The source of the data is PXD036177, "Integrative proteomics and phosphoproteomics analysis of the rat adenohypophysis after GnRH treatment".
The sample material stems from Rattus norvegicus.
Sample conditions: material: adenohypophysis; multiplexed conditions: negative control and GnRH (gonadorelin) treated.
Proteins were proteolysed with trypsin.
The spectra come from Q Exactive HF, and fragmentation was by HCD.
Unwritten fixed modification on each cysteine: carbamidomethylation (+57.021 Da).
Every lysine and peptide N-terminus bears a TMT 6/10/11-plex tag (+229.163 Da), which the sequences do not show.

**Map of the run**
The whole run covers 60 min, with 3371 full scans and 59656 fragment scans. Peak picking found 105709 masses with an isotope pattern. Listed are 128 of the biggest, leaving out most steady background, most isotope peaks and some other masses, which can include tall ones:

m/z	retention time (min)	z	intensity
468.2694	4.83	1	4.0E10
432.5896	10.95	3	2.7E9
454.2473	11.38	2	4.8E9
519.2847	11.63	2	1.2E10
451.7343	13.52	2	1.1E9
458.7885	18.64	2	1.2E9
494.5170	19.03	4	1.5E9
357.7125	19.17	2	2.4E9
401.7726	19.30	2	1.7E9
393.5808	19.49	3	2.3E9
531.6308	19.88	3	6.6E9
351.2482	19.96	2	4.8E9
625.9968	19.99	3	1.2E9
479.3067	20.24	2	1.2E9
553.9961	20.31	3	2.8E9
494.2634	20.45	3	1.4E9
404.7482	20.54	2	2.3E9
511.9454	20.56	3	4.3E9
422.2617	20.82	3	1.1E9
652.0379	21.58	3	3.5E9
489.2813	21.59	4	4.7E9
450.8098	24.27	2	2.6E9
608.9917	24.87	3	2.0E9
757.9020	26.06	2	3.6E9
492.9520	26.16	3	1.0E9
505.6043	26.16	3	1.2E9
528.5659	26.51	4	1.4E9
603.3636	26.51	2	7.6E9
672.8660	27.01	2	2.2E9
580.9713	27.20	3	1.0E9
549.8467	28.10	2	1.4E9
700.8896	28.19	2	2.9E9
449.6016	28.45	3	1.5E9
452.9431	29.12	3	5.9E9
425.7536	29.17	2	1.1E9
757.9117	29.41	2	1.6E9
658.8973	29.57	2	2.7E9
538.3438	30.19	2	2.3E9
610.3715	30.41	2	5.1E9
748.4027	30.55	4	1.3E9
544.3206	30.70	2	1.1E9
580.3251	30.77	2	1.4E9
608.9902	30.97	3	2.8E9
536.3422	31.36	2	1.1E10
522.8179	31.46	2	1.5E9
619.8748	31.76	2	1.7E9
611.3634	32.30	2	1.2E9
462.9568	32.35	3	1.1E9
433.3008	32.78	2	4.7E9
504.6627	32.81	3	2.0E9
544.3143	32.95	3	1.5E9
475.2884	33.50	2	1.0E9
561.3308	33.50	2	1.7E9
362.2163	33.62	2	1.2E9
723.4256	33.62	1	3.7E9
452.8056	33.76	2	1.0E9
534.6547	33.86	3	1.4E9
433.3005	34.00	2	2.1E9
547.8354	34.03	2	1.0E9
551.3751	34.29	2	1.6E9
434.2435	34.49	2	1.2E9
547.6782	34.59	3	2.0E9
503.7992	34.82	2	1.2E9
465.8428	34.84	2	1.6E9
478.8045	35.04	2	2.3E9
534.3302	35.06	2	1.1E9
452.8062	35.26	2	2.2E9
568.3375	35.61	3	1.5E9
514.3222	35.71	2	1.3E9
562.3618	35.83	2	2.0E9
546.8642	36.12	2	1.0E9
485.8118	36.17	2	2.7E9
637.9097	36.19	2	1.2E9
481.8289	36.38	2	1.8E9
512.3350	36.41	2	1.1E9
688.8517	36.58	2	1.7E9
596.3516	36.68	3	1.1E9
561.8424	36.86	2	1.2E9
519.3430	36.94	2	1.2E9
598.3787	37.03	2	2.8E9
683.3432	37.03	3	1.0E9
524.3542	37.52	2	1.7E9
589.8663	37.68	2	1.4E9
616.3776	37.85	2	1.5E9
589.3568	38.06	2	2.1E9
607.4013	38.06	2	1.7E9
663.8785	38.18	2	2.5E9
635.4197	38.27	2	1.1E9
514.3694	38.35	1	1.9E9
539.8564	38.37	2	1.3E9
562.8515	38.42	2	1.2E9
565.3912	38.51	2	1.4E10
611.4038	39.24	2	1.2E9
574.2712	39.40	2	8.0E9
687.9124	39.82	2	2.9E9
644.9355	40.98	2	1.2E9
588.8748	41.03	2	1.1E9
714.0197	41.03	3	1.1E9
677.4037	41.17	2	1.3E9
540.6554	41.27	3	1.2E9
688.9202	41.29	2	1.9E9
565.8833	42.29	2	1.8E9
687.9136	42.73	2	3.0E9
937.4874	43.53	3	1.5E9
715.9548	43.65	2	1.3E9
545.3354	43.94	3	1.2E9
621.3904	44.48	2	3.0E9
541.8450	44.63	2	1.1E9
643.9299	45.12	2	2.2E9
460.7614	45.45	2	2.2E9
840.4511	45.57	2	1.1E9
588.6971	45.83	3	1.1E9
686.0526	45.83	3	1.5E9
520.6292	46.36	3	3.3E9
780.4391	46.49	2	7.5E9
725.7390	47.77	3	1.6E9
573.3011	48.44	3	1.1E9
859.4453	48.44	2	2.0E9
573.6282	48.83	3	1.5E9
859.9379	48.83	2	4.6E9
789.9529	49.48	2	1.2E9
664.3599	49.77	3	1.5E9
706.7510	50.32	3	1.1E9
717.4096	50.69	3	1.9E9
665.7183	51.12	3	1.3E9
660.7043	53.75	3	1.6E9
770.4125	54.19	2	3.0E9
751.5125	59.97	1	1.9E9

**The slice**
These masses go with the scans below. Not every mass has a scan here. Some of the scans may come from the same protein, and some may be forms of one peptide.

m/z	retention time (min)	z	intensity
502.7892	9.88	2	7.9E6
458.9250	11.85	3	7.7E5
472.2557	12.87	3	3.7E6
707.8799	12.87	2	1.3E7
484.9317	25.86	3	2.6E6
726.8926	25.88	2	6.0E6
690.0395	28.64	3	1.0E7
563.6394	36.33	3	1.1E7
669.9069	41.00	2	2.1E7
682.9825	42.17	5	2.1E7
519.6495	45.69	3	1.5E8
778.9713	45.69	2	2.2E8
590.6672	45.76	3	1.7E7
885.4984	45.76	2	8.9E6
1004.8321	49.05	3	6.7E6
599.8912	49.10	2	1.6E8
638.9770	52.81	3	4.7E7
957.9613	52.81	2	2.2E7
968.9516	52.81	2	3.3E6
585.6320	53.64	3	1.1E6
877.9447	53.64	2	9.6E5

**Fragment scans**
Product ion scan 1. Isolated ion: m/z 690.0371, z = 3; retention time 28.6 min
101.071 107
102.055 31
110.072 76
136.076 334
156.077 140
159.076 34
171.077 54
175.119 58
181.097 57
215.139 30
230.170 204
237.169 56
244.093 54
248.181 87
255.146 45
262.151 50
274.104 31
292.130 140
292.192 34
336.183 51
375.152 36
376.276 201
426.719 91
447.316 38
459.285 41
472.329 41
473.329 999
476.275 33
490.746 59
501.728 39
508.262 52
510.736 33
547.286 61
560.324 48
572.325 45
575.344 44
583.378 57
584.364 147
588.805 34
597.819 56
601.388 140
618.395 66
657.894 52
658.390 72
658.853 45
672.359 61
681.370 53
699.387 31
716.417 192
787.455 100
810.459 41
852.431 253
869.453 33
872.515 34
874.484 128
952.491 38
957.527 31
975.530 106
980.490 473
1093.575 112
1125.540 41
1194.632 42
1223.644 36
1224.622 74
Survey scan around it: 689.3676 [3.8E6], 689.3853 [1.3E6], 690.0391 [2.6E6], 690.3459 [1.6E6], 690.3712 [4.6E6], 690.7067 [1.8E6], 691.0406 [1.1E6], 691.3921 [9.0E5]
Peptide call: TQTEYQLTSADQPK [very high, 99%]
Source protein: Neuron-specific vesicular protein calcyon (Caly, P58821)
Fragment matches: 376.28 (y1 +K), 473.33 (y2 +P), 237.17 (y2(2+)), 601.39 (y3 +Q), 716.42 (y4 +D), 787.46 (y5 +A), 874.48 (y6 +S), 975.53 (y7 +T), 869.45 (y13(2+)), 560.32 (b3 +TQT), 852.43 (b5 +EY), 980.49 (b6 +Q), 1093.58 (b7 +L), 1194.63 (b8 +T), 583.38 (y3-H2O), 584.36 (y3-NH3), 699.39 (y4-NH3), 957.53 (y7-H2O), 681.37 (y10-H2O(2+)), 952.49 (a6), 159.08 (int. SA), 215.14 (int. LT), 244.09 (int. DQ), 274.10 (int. SAD), 292.13 (int. YQ), 375.15 (int. TSAD), 101.07 (immonium Q), 102.06 (immonium E), 136.08 (immonium Y), 230.17 (tag ion)

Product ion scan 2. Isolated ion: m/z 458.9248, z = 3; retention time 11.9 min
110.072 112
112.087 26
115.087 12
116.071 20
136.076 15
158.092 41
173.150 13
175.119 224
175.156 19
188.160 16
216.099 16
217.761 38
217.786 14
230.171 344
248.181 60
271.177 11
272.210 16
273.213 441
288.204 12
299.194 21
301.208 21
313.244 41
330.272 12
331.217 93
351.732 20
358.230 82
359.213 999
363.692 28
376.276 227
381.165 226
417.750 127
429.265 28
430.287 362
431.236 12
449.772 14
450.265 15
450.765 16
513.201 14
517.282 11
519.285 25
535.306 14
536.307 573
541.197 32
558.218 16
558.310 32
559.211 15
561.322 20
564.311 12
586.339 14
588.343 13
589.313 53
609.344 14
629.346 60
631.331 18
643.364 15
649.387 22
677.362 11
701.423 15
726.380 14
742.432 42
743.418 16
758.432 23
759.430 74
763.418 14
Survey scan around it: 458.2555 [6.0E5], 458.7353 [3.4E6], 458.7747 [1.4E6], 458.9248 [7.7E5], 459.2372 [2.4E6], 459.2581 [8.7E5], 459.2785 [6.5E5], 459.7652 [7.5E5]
Peptide call: SGSQHICK [high, 95%]
Source protein: mRNA (2'-O-methyladenosine-N(6)-)-methyltransferase (Pcif1, A6JXC6)
Fragment matches: 376.28 (y1 +K), 536.31 (y2 +C), 649.39 (y3 +I), 589.31 (b4), 726.38 (b5 +H), 363.69 (b5(2+)), 519.29 (y2-NH3), 561.32 (a4), 110.07 (immonium H), 230.17 (tag ion)

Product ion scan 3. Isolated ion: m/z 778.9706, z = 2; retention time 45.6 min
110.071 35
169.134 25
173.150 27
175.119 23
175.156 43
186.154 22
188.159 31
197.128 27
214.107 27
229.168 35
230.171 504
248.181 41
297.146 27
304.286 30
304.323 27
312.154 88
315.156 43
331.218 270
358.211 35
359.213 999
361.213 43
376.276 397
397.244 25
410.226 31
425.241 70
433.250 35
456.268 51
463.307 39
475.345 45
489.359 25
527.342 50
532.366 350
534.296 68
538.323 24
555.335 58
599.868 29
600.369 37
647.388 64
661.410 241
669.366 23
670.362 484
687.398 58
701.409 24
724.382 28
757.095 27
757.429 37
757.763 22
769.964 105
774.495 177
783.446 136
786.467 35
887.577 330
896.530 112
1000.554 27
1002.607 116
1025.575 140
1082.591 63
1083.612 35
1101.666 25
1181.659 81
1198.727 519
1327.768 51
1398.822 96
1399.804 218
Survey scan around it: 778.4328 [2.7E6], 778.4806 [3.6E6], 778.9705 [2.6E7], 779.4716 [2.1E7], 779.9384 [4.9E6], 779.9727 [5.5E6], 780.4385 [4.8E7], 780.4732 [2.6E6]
Peptide call: EPVDIIEGVK [very high, 99%]
Source protein: Succinate--CoA ligase [ADP-forming] subunit beta, mitochondrial (Sucla2, F1LM47)
Fragment matches: 376.28 (y1 +K), 475.35 (y2 +V), 532.37 (y3 +G), 661.41 (y4 +E), 774.50 (y5 +I), 887.58 (y6 +I), 1002.61 (y7 +D), 1101.67 (y8 +V), 1198.73 (y9 +P), 599.87 (y9(2+)), 359.21 (b1 +E), 456.27 (b2 +P), 555.34 (b3 +V), 670.36 (b4 +D), 783.45 (b5 +I), 896.53 (b6 +I), 1025.58 (b7 +E), 1082.59 (b8 +G), 1181.66 (b9 +V), 331.22 (a1), 527.34 (a3), 769.96 (precursor-H2O(2+)), 169.13 (int. PV-CO), 197.13 (int. PV), 312.15 (int. PVD), 425.24 (int. PVDI), 538.32 (int. PVDII), 230.17 (tag ion), 600.37 (y9(2+) 13C)

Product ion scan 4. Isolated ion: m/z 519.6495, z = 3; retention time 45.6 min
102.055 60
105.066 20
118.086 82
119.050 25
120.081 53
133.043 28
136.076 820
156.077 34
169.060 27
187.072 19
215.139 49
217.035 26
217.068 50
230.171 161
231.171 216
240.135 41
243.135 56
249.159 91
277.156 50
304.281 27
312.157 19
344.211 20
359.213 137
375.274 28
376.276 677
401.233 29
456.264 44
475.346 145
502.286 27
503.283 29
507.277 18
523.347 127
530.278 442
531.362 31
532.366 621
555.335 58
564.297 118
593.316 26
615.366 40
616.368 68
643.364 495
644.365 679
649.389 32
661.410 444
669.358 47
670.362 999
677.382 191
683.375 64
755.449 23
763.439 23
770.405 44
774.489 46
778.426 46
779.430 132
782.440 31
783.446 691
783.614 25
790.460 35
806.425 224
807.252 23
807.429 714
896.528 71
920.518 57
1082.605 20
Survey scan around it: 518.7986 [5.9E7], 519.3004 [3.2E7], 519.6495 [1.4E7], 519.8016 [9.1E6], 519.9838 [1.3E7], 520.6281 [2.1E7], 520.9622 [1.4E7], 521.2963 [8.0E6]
Same neutral mass as scan 3, in a different charge state and at about the same time. The peaks in common include that scan's b4, b5, b6, y1, y2, y3, y4 and y5.
Peptide call: EPVDIIEGVK [very high, 99%]
Source protein: Succinate--CoA ligase [ADP-forming] subunit beta, mitochondrial (Sucla2, F1LM47)
Fragment matches: 376.28 (y1 +K), 475.35 (y2 +V), 532.37 (y3 +G), 661.41 (y4 +E), 774.49 (y5 +I), 359.21 (b1 +E), 456.26 (b2 +P), 555.34 (b3 +V), 670.36 (b4 +D), 783.45 (b5 +I), 896.53 (b6 +I), 755.45 (a5), 169.06 (int. EG-H2O), 187.07 (int. EG), 215.14 (int. IE-CO), 243.14 (int. IE), 312.16 (int. PVD), 102.06 (immonium E), 230.17 (tag ion)
Looks chimeric with: NYGLLSCFK, 3+, precursor 520.63. Ions: 507.28 (b2), 523.35 (y2), 564.30 (b3), 677.38 (b4), 683.38 (y3), 770.41 (y4)

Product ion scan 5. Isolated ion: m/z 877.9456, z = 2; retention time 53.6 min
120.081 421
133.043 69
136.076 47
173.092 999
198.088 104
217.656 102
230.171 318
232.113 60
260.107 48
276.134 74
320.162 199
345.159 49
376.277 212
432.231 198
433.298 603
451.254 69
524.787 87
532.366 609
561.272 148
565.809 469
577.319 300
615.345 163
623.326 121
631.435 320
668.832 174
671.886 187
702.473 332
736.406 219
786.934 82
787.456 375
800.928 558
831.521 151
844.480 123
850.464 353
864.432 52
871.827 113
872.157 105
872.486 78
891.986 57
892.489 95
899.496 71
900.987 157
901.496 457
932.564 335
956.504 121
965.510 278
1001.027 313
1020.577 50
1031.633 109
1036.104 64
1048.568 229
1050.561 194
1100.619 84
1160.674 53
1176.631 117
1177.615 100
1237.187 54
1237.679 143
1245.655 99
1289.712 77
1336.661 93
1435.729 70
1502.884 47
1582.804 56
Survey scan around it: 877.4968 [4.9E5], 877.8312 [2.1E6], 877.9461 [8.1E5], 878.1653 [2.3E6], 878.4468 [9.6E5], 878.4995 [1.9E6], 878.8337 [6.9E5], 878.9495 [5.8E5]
Peptide call: FAEPIGGFQCVFPG [very high, 99%]
Source protein: Protein phosphatase methylesterase 1 (Ppme1, Q4FZT2)
Fragment matches: 173.09 (y2 +PG), 320.16 (y3 +F), 577.32 (b3 +FAE), 787.46 (b5 +PI), 844.48 (b6 +G), 901.50 (b7 +G), 1048.57 (b8 +F), 1176.63 (b9 +Q), 1336.66 (b10 +C), 1435.73 (b11 +V), 1582.80 (b12 +F), 1020.58 (a8), 120.08 (immonium F), 133.04 (immonium C(cam)), 230.17 (tag ion)

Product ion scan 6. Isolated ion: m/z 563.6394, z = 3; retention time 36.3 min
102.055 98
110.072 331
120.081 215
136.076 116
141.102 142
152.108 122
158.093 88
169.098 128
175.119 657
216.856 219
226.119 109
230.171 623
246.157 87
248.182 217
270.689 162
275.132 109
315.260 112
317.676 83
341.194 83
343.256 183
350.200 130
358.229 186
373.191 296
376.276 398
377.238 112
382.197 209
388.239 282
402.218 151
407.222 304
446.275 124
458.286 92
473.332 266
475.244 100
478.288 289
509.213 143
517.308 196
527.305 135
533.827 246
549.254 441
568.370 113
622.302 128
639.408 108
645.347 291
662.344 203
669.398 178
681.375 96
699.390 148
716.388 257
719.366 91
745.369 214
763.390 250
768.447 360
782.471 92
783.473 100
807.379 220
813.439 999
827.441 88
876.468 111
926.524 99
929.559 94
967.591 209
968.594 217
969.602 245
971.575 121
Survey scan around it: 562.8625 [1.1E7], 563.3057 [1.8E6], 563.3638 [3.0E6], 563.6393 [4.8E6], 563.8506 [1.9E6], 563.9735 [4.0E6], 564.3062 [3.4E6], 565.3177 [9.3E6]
Peptide call: GDM(ox)ITLPAGIYHR [very high, 99%]
Source protein: Acireductone dioxygenase (Adi1, Q562C9)
Fragment matches: 175.12 (y1 +R), 475.24 (y3 +YH), 645.35 (y5 +GI), 716.39 (y6 +A), 813.44 (y7 +P), 407.22 (y7(2+)), 926.52 (y8 +L), 402.22 (b2 +GD), 549.25 (b3 +M(ox)), 662.34 (b4 +I), 763.39 (b5 +T), 876.47 (b6 +L), 158.09 (y1-NH3), 699.39 (b5-CH4SO), 745.37 (b5-H2O), 226.12 (int. PAG), 110.07 (immonium H), 136.08 (immonium Y), 230.17 (tag ion)

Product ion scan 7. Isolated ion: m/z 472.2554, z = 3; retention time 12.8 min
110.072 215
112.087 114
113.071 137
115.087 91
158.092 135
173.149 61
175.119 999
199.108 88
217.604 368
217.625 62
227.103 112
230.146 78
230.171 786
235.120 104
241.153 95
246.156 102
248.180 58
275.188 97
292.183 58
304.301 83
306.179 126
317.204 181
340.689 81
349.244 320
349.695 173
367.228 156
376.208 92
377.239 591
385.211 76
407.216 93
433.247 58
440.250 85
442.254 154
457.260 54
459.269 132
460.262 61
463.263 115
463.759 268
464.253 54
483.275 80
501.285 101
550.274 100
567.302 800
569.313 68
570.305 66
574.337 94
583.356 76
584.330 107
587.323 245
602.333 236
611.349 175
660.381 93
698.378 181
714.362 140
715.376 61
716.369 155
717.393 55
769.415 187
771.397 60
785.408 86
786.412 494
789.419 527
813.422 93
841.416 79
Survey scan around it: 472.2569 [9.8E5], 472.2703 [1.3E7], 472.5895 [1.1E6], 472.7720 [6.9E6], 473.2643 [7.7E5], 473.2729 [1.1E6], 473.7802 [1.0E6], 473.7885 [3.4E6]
Peptide call: SPSTPEQGVQR [very high, 99%]
Source protein: GRAM domain containing 1B (Gramd1b, A0ABK0LIC7)
Fragment matches: 175.12 (y1 +R), 459.27 (y4 +GVQ), 587.32 (y5 +Q), 716.37 (y6 +E), 813.42 (y7 +P), 407.22 (y7(2+)), 317.20 (b1 +S), 501.29 (b3 +PS), 602.33 (b4 +T), 158.09 (y1-NH3), 570.31 (y5-NH3), 483.28 (b3-H2O), 584.33 (b4-H2O), 574.34 (a4), 112.09 (immonium R-NH3), 230.17 (tag ion)

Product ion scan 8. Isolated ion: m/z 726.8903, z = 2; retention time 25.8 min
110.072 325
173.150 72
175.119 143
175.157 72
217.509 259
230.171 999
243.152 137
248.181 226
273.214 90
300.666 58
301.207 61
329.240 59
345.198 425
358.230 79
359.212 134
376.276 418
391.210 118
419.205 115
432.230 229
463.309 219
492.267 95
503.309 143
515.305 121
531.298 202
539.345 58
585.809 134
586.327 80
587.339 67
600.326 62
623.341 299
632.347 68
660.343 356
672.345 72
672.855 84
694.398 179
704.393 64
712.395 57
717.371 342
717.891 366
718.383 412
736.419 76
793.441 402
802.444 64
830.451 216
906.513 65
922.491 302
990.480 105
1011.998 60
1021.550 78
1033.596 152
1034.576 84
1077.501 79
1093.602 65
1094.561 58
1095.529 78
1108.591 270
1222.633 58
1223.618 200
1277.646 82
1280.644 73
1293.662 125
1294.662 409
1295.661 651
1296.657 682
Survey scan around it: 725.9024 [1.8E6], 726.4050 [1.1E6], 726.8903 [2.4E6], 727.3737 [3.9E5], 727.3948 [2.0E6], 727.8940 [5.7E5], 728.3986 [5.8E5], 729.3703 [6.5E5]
Peptide call: DSVEGICSK [very high, 99%]
Source protein: mRNA (2'-O-methyladenosine-N(6)-)-methyltransferase (Pcif1, A6JXC6)
Fragment matches: 376.28 (y1 +K), 463.31 (y2 +S), 623.34 (y3 +C), 736.42 (y4 +I), 793.44 (y5 +G), 922.49 (y6 +E), 1021.55 (y7 +V), 1108.59 (y8 +S), 345.20 (b1 +D), 432.23 (b2 +S), 531.30 (b3 +V), 660.34 (b4 +E), 717.37 (b5 +G), 830.45 (b6 +I), 990.48 (b7 +C), 1077.50 (b8 +S), 503.31 (a3), 632.35 (a4), 717.89 (precursor-H2O(2+)), 718.38 (precursor-NH3(2+)), 230.17 (tag ion)

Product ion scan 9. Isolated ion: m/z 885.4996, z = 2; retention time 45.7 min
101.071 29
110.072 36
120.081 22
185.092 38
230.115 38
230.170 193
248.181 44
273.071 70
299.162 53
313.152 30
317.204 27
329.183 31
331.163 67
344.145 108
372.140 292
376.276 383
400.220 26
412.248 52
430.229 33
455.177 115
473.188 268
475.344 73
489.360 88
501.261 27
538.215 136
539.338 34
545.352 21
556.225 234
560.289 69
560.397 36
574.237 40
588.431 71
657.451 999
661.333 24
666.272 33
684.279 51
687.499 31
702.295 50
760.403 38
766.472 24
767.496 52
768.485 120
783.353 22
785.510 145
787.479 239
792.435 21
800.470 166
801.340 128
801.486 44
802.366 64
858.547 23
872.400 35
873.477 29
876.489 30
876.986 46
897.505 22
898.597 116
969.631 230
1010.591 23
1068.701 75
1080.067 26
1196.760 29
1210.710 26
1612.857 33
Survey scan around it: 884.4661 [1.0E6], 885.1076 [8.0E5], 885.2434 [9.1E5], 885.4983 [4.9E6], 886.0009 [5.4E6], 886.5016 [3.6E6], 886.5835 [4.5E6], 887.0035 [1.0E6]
Peptide call: SQDTVLMNLYK [high, 90%]
Source protein: Pre-rRNA-processing protein TSR1 homolog (Tsr1, D3ZEM8)
Fragment matches: 376.28 (y1 +K), 539.34 (y2 +Y), 766.47 (y4 +NL), 897.51 (y5 +M), 1010.59 (y6 +L), 1210.71 (y8 +TV), 317.20 (b1 +S), 560.29 (b3 +QD), 661.33 (b4 +T), 760.40 (b5 +V), 873.48 (b6 +L), 876.49 (precursor-H2O(2+)), 876.99 (precursor-NH3(2+)), 101.07 (immonium Q), 230.17 (tag ion)

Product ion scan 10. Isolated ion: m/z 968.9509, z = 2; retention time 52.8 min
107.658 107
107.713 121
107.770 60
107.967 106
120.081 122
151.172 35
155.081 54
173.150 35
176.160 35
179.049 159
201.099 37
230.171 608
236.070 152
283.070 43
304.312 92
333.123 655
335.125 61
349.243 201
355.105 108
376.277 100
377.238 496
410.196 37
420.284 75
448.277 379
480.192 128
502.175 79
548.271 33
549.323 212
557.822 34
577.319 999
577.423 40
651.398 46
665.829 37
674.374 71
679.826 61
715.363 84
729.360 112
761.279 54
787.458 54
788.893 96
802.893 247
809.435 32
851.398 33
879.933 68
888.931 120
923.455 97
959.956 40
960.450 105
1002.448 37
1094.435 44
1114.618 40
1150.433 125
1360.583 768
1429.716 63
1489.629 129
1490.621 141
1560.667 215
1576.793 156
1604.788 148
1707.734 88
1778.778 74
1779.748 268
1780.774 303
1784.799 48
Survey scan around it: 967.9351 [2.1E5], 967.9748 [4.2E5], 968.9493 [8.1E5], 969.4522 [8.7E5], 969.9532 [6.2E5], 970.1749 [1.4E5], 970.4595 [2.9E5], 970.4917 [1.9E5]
Peptide call: no reliable match

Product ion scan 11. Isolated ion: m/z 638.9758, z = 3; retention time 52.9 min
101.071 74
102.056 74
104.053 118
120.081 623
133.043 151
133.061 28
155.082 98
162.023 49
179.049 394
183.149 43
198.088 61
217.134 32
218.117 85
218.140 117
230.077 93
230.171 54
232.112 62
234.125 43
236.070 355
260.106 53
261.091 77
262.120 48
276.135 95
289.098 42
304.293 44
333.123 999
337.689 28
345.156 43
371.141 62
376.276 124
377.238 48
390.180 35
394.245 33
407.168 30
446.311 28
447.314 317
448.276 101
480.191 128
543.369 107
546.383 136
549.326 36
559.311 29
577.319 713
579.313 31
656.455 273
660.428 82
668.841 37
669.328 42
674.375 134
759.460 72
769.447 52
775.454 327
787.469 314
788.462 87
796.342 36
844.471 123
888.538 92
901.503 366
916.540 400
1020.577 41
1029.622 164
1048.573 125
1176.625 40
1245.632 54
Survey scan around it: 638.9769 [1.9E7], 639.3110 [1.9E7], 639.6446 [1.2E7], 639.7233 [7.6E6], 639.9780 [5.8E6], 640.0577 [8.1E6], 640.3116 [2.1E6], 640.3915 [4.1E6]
Against scan 5, this peptide measures about 160.03 Da heavier. The peaks in common include that scan's b3, b6, b7, b8 and b9. Moved by the same mass: that scan's y2 to 333.12 (y3 here), y3 to 480.19 (y4 here).
Peptide call: FAEPIGGFQCVFPGC [very high, 99%]
Source protein: Protein phosphatase methylesterase 1 (Ppme1, Q4FZT2)
Fragment matches: 179.05 (y1 +C), 236.07 (y2 +G), 333.12 (y3 +P), 480.19 (y4 +F), 377.24 (b1 +F), 448.28 (b2 +A), 577.32 (b3 +E), 674.38 (b4 +P), 844.47 (b6 +IG), 901.50 (b7 +G), 1048.57 (b8 +F), 1176.63 (b9 +Q), 559.31 (b3-H2O), 769.45 (b5-H2O), 549.33 (a3), 1020.58 (a8), 155.08 (int. PG), 232.11 (int. CV-CO), 260.11 (int. CV), 262.12 (int. GGF), 276.14 (int. FQ), 289.10 (int. QC), 390.18 (int. GGFQ), 101.07 (immonium Q), 102.06 (immonium E), 120.08 (immonium F), 133.04 (immonium C(cam)), 230.17 (tag ion)

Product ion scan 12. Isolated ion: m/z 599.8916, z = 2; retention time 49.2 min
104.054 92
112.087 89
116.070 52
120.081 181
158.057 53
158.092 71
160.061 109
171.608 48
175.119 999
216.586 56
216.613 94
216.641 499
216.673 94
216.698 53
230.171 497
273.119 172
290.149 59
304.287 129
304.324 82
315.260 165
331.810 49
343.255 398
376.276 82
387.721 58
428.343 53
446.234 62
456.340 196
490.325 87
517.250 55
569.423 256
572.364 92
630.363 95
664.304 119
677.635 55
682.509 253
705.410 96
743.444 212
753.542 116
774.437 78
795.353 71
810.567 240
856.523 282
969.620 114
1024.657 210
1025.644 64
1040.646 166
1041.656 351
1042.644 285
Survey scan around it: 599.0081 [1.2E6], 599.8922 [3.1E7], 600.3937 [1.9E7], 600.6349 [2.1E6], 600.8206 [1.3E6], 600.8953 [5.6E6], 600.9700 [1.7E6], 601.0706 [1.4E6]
Peptide call: LLLLAGVDR [very high, 99%]
Source protein: Protein phosphatase methylesterase 1 (Ppme1, Q4FZT2)
Fragment matches: 175.12 (y1 +R), 290.15 (y2 +D), 446.23 (y4 +GV), 630.36 (y6 +LA), 743.44 (y7 +L), 856.52 (y8 +L), 343.26 (b1 +L), 456.34 (b2 +L), 569.42 (b3 +L), 682.51 (b4 +L), 753.54 (b5 +A), 810.57 (b6 +G), 1024.66 (b8 +VD), 158.09 (y1-NH3), 273.12 (y2-NH3), 315.26 (a1), 428.34 (a2), 112.09 (immonium R-NH3), 230.17 (tag ion)

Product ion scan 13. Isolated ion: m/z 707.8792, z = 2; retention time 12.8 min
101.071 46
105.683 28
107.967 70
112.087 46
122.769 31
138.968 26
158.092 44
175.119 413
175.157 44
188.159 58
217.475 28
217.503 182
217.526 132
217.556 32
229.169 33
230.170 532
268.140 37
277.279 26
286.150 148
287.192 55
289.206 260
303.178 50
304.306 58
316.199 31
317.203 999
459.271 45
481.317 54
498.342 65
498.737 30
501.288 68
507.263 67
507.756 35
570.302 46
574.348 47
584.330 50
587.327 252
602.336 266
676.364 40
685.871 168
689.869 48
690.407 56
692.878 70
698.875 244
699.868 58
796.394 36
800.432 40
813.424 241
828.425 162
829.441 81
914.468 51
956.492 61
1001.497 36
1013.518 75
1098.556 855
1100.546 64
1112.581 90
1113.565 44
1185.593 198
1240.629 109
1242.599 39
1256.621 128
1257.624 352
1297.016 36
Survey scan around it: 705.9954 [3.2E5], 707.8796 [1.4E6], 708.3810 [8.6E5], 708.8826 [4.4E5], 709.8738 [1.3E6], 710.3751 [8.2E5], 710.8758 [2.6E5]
The same neutral mass as scan 7, in a different charge state and at about the same time. The peaks in common include that scan's b1, b3, b4, y1, y4, y5 and y7.
Peptide call: SPSTPEQGVQR [very high, 99%]
Source protein: GRAM domain containing 1B (Gramd1b, A0ABK0LIC7)
Fragment matches: 175.12 (y1 +R), 303.18 (y2 +Q), 459.27 (y4 +GV), 587.33 (y5 +Q), 813.42 (y7 +PE), 914.47 (y8 +T), 1001.50 (y9 +S), 1098.56 (y10 +P), 317.20 (b1 +S), 501.29 (b3 +PS), 602.34 (b4 +T), 828.43 (b6 +PE), 956.49 (b7 +Q), 1013.52 (b8 +G), 1112.58 (b9 +V), 1240.63 (b10 +Q), 158.09 (y1-NH3), 286.15 (y2-NH3), 570.30 (y5-NH3), 796.39 (y7-NH3), 584.33 (b4-H2O), 289.21 (a1), 800.43 (a6), 698.88 (precursor-H2O(2+)), 101.07 (immonium Q), 112.09 (immonium R-NH3), 230.17 (tag ion)

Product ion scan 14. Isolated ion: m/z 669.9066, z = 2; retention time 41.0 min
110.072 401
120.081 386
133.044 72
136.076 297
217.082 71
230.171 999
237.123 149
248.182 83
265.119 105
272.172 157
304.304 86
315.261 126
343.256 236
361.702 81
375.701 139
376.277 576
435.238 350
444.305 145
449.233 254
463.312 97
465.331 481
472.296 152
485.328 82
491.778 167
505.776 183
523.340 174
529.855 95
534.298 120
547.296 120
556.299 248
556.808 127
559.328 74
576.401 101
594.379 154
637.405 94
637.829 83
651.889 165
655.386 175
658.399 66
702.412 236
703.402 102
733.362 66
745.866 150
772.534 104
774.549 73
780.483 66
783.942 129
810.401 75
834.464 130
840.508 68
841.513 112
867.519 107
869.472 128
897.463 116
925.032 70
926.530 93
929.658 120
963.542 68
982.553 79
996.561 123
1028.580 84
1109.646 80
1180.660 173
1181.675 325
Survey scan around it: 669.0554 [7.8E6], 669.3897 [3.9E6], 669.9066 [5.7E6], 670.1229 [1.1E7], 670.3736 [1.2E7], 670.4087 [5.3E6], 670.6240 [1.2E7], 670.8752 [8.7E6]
Peptide call: LESGSIFK [high, 95%]
Source protein: G1 to S phase transition 2 (Gspt2, A0A096MJE3)
Fragment matches: 376.28 (y1 +K), 523.34 (y2 +F), 780.48 (y5 +GSI), 867.52 (y6 +S), 996.56 (y7 +E), 343.26 (b1 +L), 472.30 (b2 +E), 559.33 (b3 +S), 963.54 (b7), 315.26 (a1), 444.31 (a2), 120.08 (immonium F), 230.17 (tag ion)

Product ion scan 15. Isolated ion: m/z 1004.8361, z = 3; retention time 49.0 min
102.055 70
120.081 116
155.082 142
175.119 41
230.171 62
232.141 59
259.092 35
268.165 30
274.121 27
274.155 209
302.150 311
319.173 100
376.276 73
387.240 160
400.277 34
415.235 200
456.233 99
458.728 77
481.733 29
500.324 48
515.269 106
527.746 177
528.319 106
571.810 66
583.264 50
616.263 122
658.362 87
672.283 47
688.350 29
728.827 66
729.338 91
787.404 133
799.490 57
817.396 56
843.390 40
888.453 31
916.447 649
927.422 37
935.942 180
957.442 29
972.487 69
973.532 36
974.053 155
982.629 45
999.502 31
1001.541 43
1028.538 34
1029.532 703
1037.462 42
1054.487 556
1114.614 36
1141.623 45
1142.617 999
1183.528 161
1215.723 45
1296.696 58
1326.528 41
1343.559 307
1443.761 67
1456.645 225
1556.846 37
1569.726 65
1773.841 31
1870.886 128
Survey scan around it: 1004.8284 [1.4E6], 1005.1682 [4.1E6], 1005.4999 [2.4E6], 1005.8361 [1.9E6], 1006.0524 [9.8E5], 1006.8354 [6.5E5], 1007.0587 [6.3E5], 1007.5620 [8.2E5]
Peptide call: GIEEEEILPGFILCEPNNLCHSGR [very high, 99%]
Source protein: G1 to S phase transition 2 (Gspt2, A0A096MJE3)
Fragment matches: 175.12 (y1 +R), 232.14 (y2 +G), 319.17 (y3 +S), 456.23 (y4 +H), 616.26 (y5 +C), 843.39 (y7 +NL), 957.44 (y8 +N), 1054.49 (y9 +P), 527.75 (y9(2+)), 1183.53 (y10 +E), 1343.56 (y11 +C), 672.28 (y11(2+)), 1456.65 (y12 +L), 728.83 (y12(2+)), 1569.73 (y13 +I), 1870.89 (y16 +PGF), 935.94 (y16(2+)), 400.28 (b2 +GI), 658.36 (b4 +EE), 787.40 (b5 +E), 916.45 (b6 +E), 1029.53 (b7 +I), 1142.62 (b8 +L), 1296.70 (b10 +PG), 1443.76 (b11 +F), 1556.85 (b12 +I), 1037.46 (y9-NH3), 583.26 (y10-H2O(2+)), 1326.53 (y11-NH3), 927.42 (y16-NH3(2+)), 888.45 (a6), 1001.54 (a7), 155.08 (int. PG), 259.09 (int. EE), 268.17 (int. LPG), 274.12 (int. LC), 302.15 (int. PGF), 415.24 (int. LPGF), 528.32 (int. PGFIL), 688.35 (int. PGFILC), 102.06 (immonium E), 120.08 (immonium F), 230.17 (tag ion)

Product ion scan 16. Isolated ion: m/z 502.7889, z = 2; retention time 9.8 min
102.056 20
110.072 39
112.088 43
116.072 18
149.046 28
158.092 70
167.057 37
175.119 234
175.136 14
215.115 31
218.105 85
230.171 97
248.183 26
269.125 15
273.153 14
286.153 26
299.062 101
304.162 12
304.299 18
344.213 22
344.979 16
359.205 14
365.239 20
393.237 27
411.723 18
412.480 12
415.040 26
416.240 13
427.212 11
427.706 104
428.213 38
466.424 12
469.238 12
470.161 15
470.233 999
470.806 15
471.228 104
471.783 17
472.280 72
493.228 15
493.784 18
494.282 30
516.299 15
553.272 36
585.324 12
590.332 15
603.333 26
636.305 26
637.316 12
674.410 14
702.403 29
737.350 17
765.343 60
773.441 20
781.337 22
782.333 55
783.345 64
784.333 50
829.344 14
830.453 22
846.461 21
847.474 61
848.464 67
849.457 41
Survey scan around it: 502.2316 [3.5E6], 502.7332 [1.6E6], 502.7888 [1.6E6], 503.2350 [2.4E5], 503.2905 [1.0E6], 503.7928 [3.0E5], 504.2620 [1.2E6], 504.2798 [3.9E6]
Peptide call: NATSVAGR [very high, 99%]
Source protein: ATPase family AAA domain-containing protein 3A (Atad3a, Q3KRE0)
Fragment matches: 175.12 (y1 +R), 590.33 (y6), 344.21 (b1 +N), 516.30 (b3 +AT), 603.33 (b4 +S), 702.40 (b5 +V), 773.44 (b6 +A), 830.45 (b7 +G), 158.09 (y1-NH3), 215.12 (y2-NH3), 286.15 (y3-NH3), 585.32 (b4-H2O), 674.41 (a5), 493.78 (precursor-H2O(2+)), 494.28 (precursor-NH3(2+)), 112.09 (immonium R-NH3), 230.17 (tag ion)

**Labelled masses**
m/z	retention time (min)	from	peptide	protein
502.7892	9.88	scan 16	NATSVAGR	Atad3a
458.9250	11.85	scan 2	SGSQHICK	Pcif1
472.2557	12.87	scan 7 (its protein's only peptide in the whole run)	SPSTPEQGVQR	Gramd1b (rests on one peptide)
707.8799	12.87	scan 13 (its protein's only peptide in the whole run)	SPSTPEQGVQR	Gramd1b (rests on one peptide)
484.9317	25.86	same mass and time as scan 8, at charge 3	DSVEGICSK	Pcif1
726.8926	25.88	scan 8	DSVEGICSK	Pcif1
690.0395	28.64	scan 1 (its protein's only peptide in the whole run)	TQTEYQLTSADQPK	Caly (rests on one peptide)
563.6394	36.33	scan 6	GDM(ox)ITLPAGIYHR	Adi1
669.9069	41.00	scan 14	LESGSIFK	Gspt2
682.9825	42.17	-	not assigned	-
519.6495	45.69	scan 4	EPVDIIEGVK	Sucla2
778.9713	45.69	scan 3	EPVDIIEGVK	Sucla2
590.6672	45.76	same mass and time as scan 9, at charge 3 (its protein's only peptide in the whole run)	SQDTVLMNLYK	Tsr1 (rests on one peptide)
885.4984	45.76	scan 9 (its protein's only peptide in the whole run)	SQDTVLMNLYK	Tsr1 (rests on one peptide)
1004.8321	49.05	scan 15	GIEEEEILPGFILCEPNNLCHSGR	Gspt2
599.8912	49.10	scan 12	LLLLAGVDR	Ppme1
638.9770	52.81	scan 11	FAEPIGGFQCVFPGC	Ppme1
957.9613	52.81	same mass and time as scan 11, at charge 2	FAEPIGGFQCVFPGC	Ppme1
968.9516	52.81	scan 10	not assigned	-
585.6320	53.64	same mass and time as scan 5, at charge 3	FAEPIGGFQCVFPG	Ppme1
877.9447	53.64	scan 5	FAEPIGGFQCVFPG	Ppme1

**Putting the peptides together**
- Scans 2 and 8: 2 peptides of mRNA (2'-O-methyladenosine-N(6)-)-methyltransferase (Pcif1, A6JXC6). These scans cover residues 354-362 and 619-626 of its 704 residues.
- Scans 5, 11 and 12: 3 peptides of Protein phosphatase methylesterase 1 (Ppme1, Q4FZT2). These scans cover residues 317-325 and 372-386 of its 386 residues.
- Scans 14 and 15: 2 peptides of G1 to S phase transition 2 (Gspt2, A0A096MJE3). These scans cover residues 454-461 and 501-524 of its 632 residues.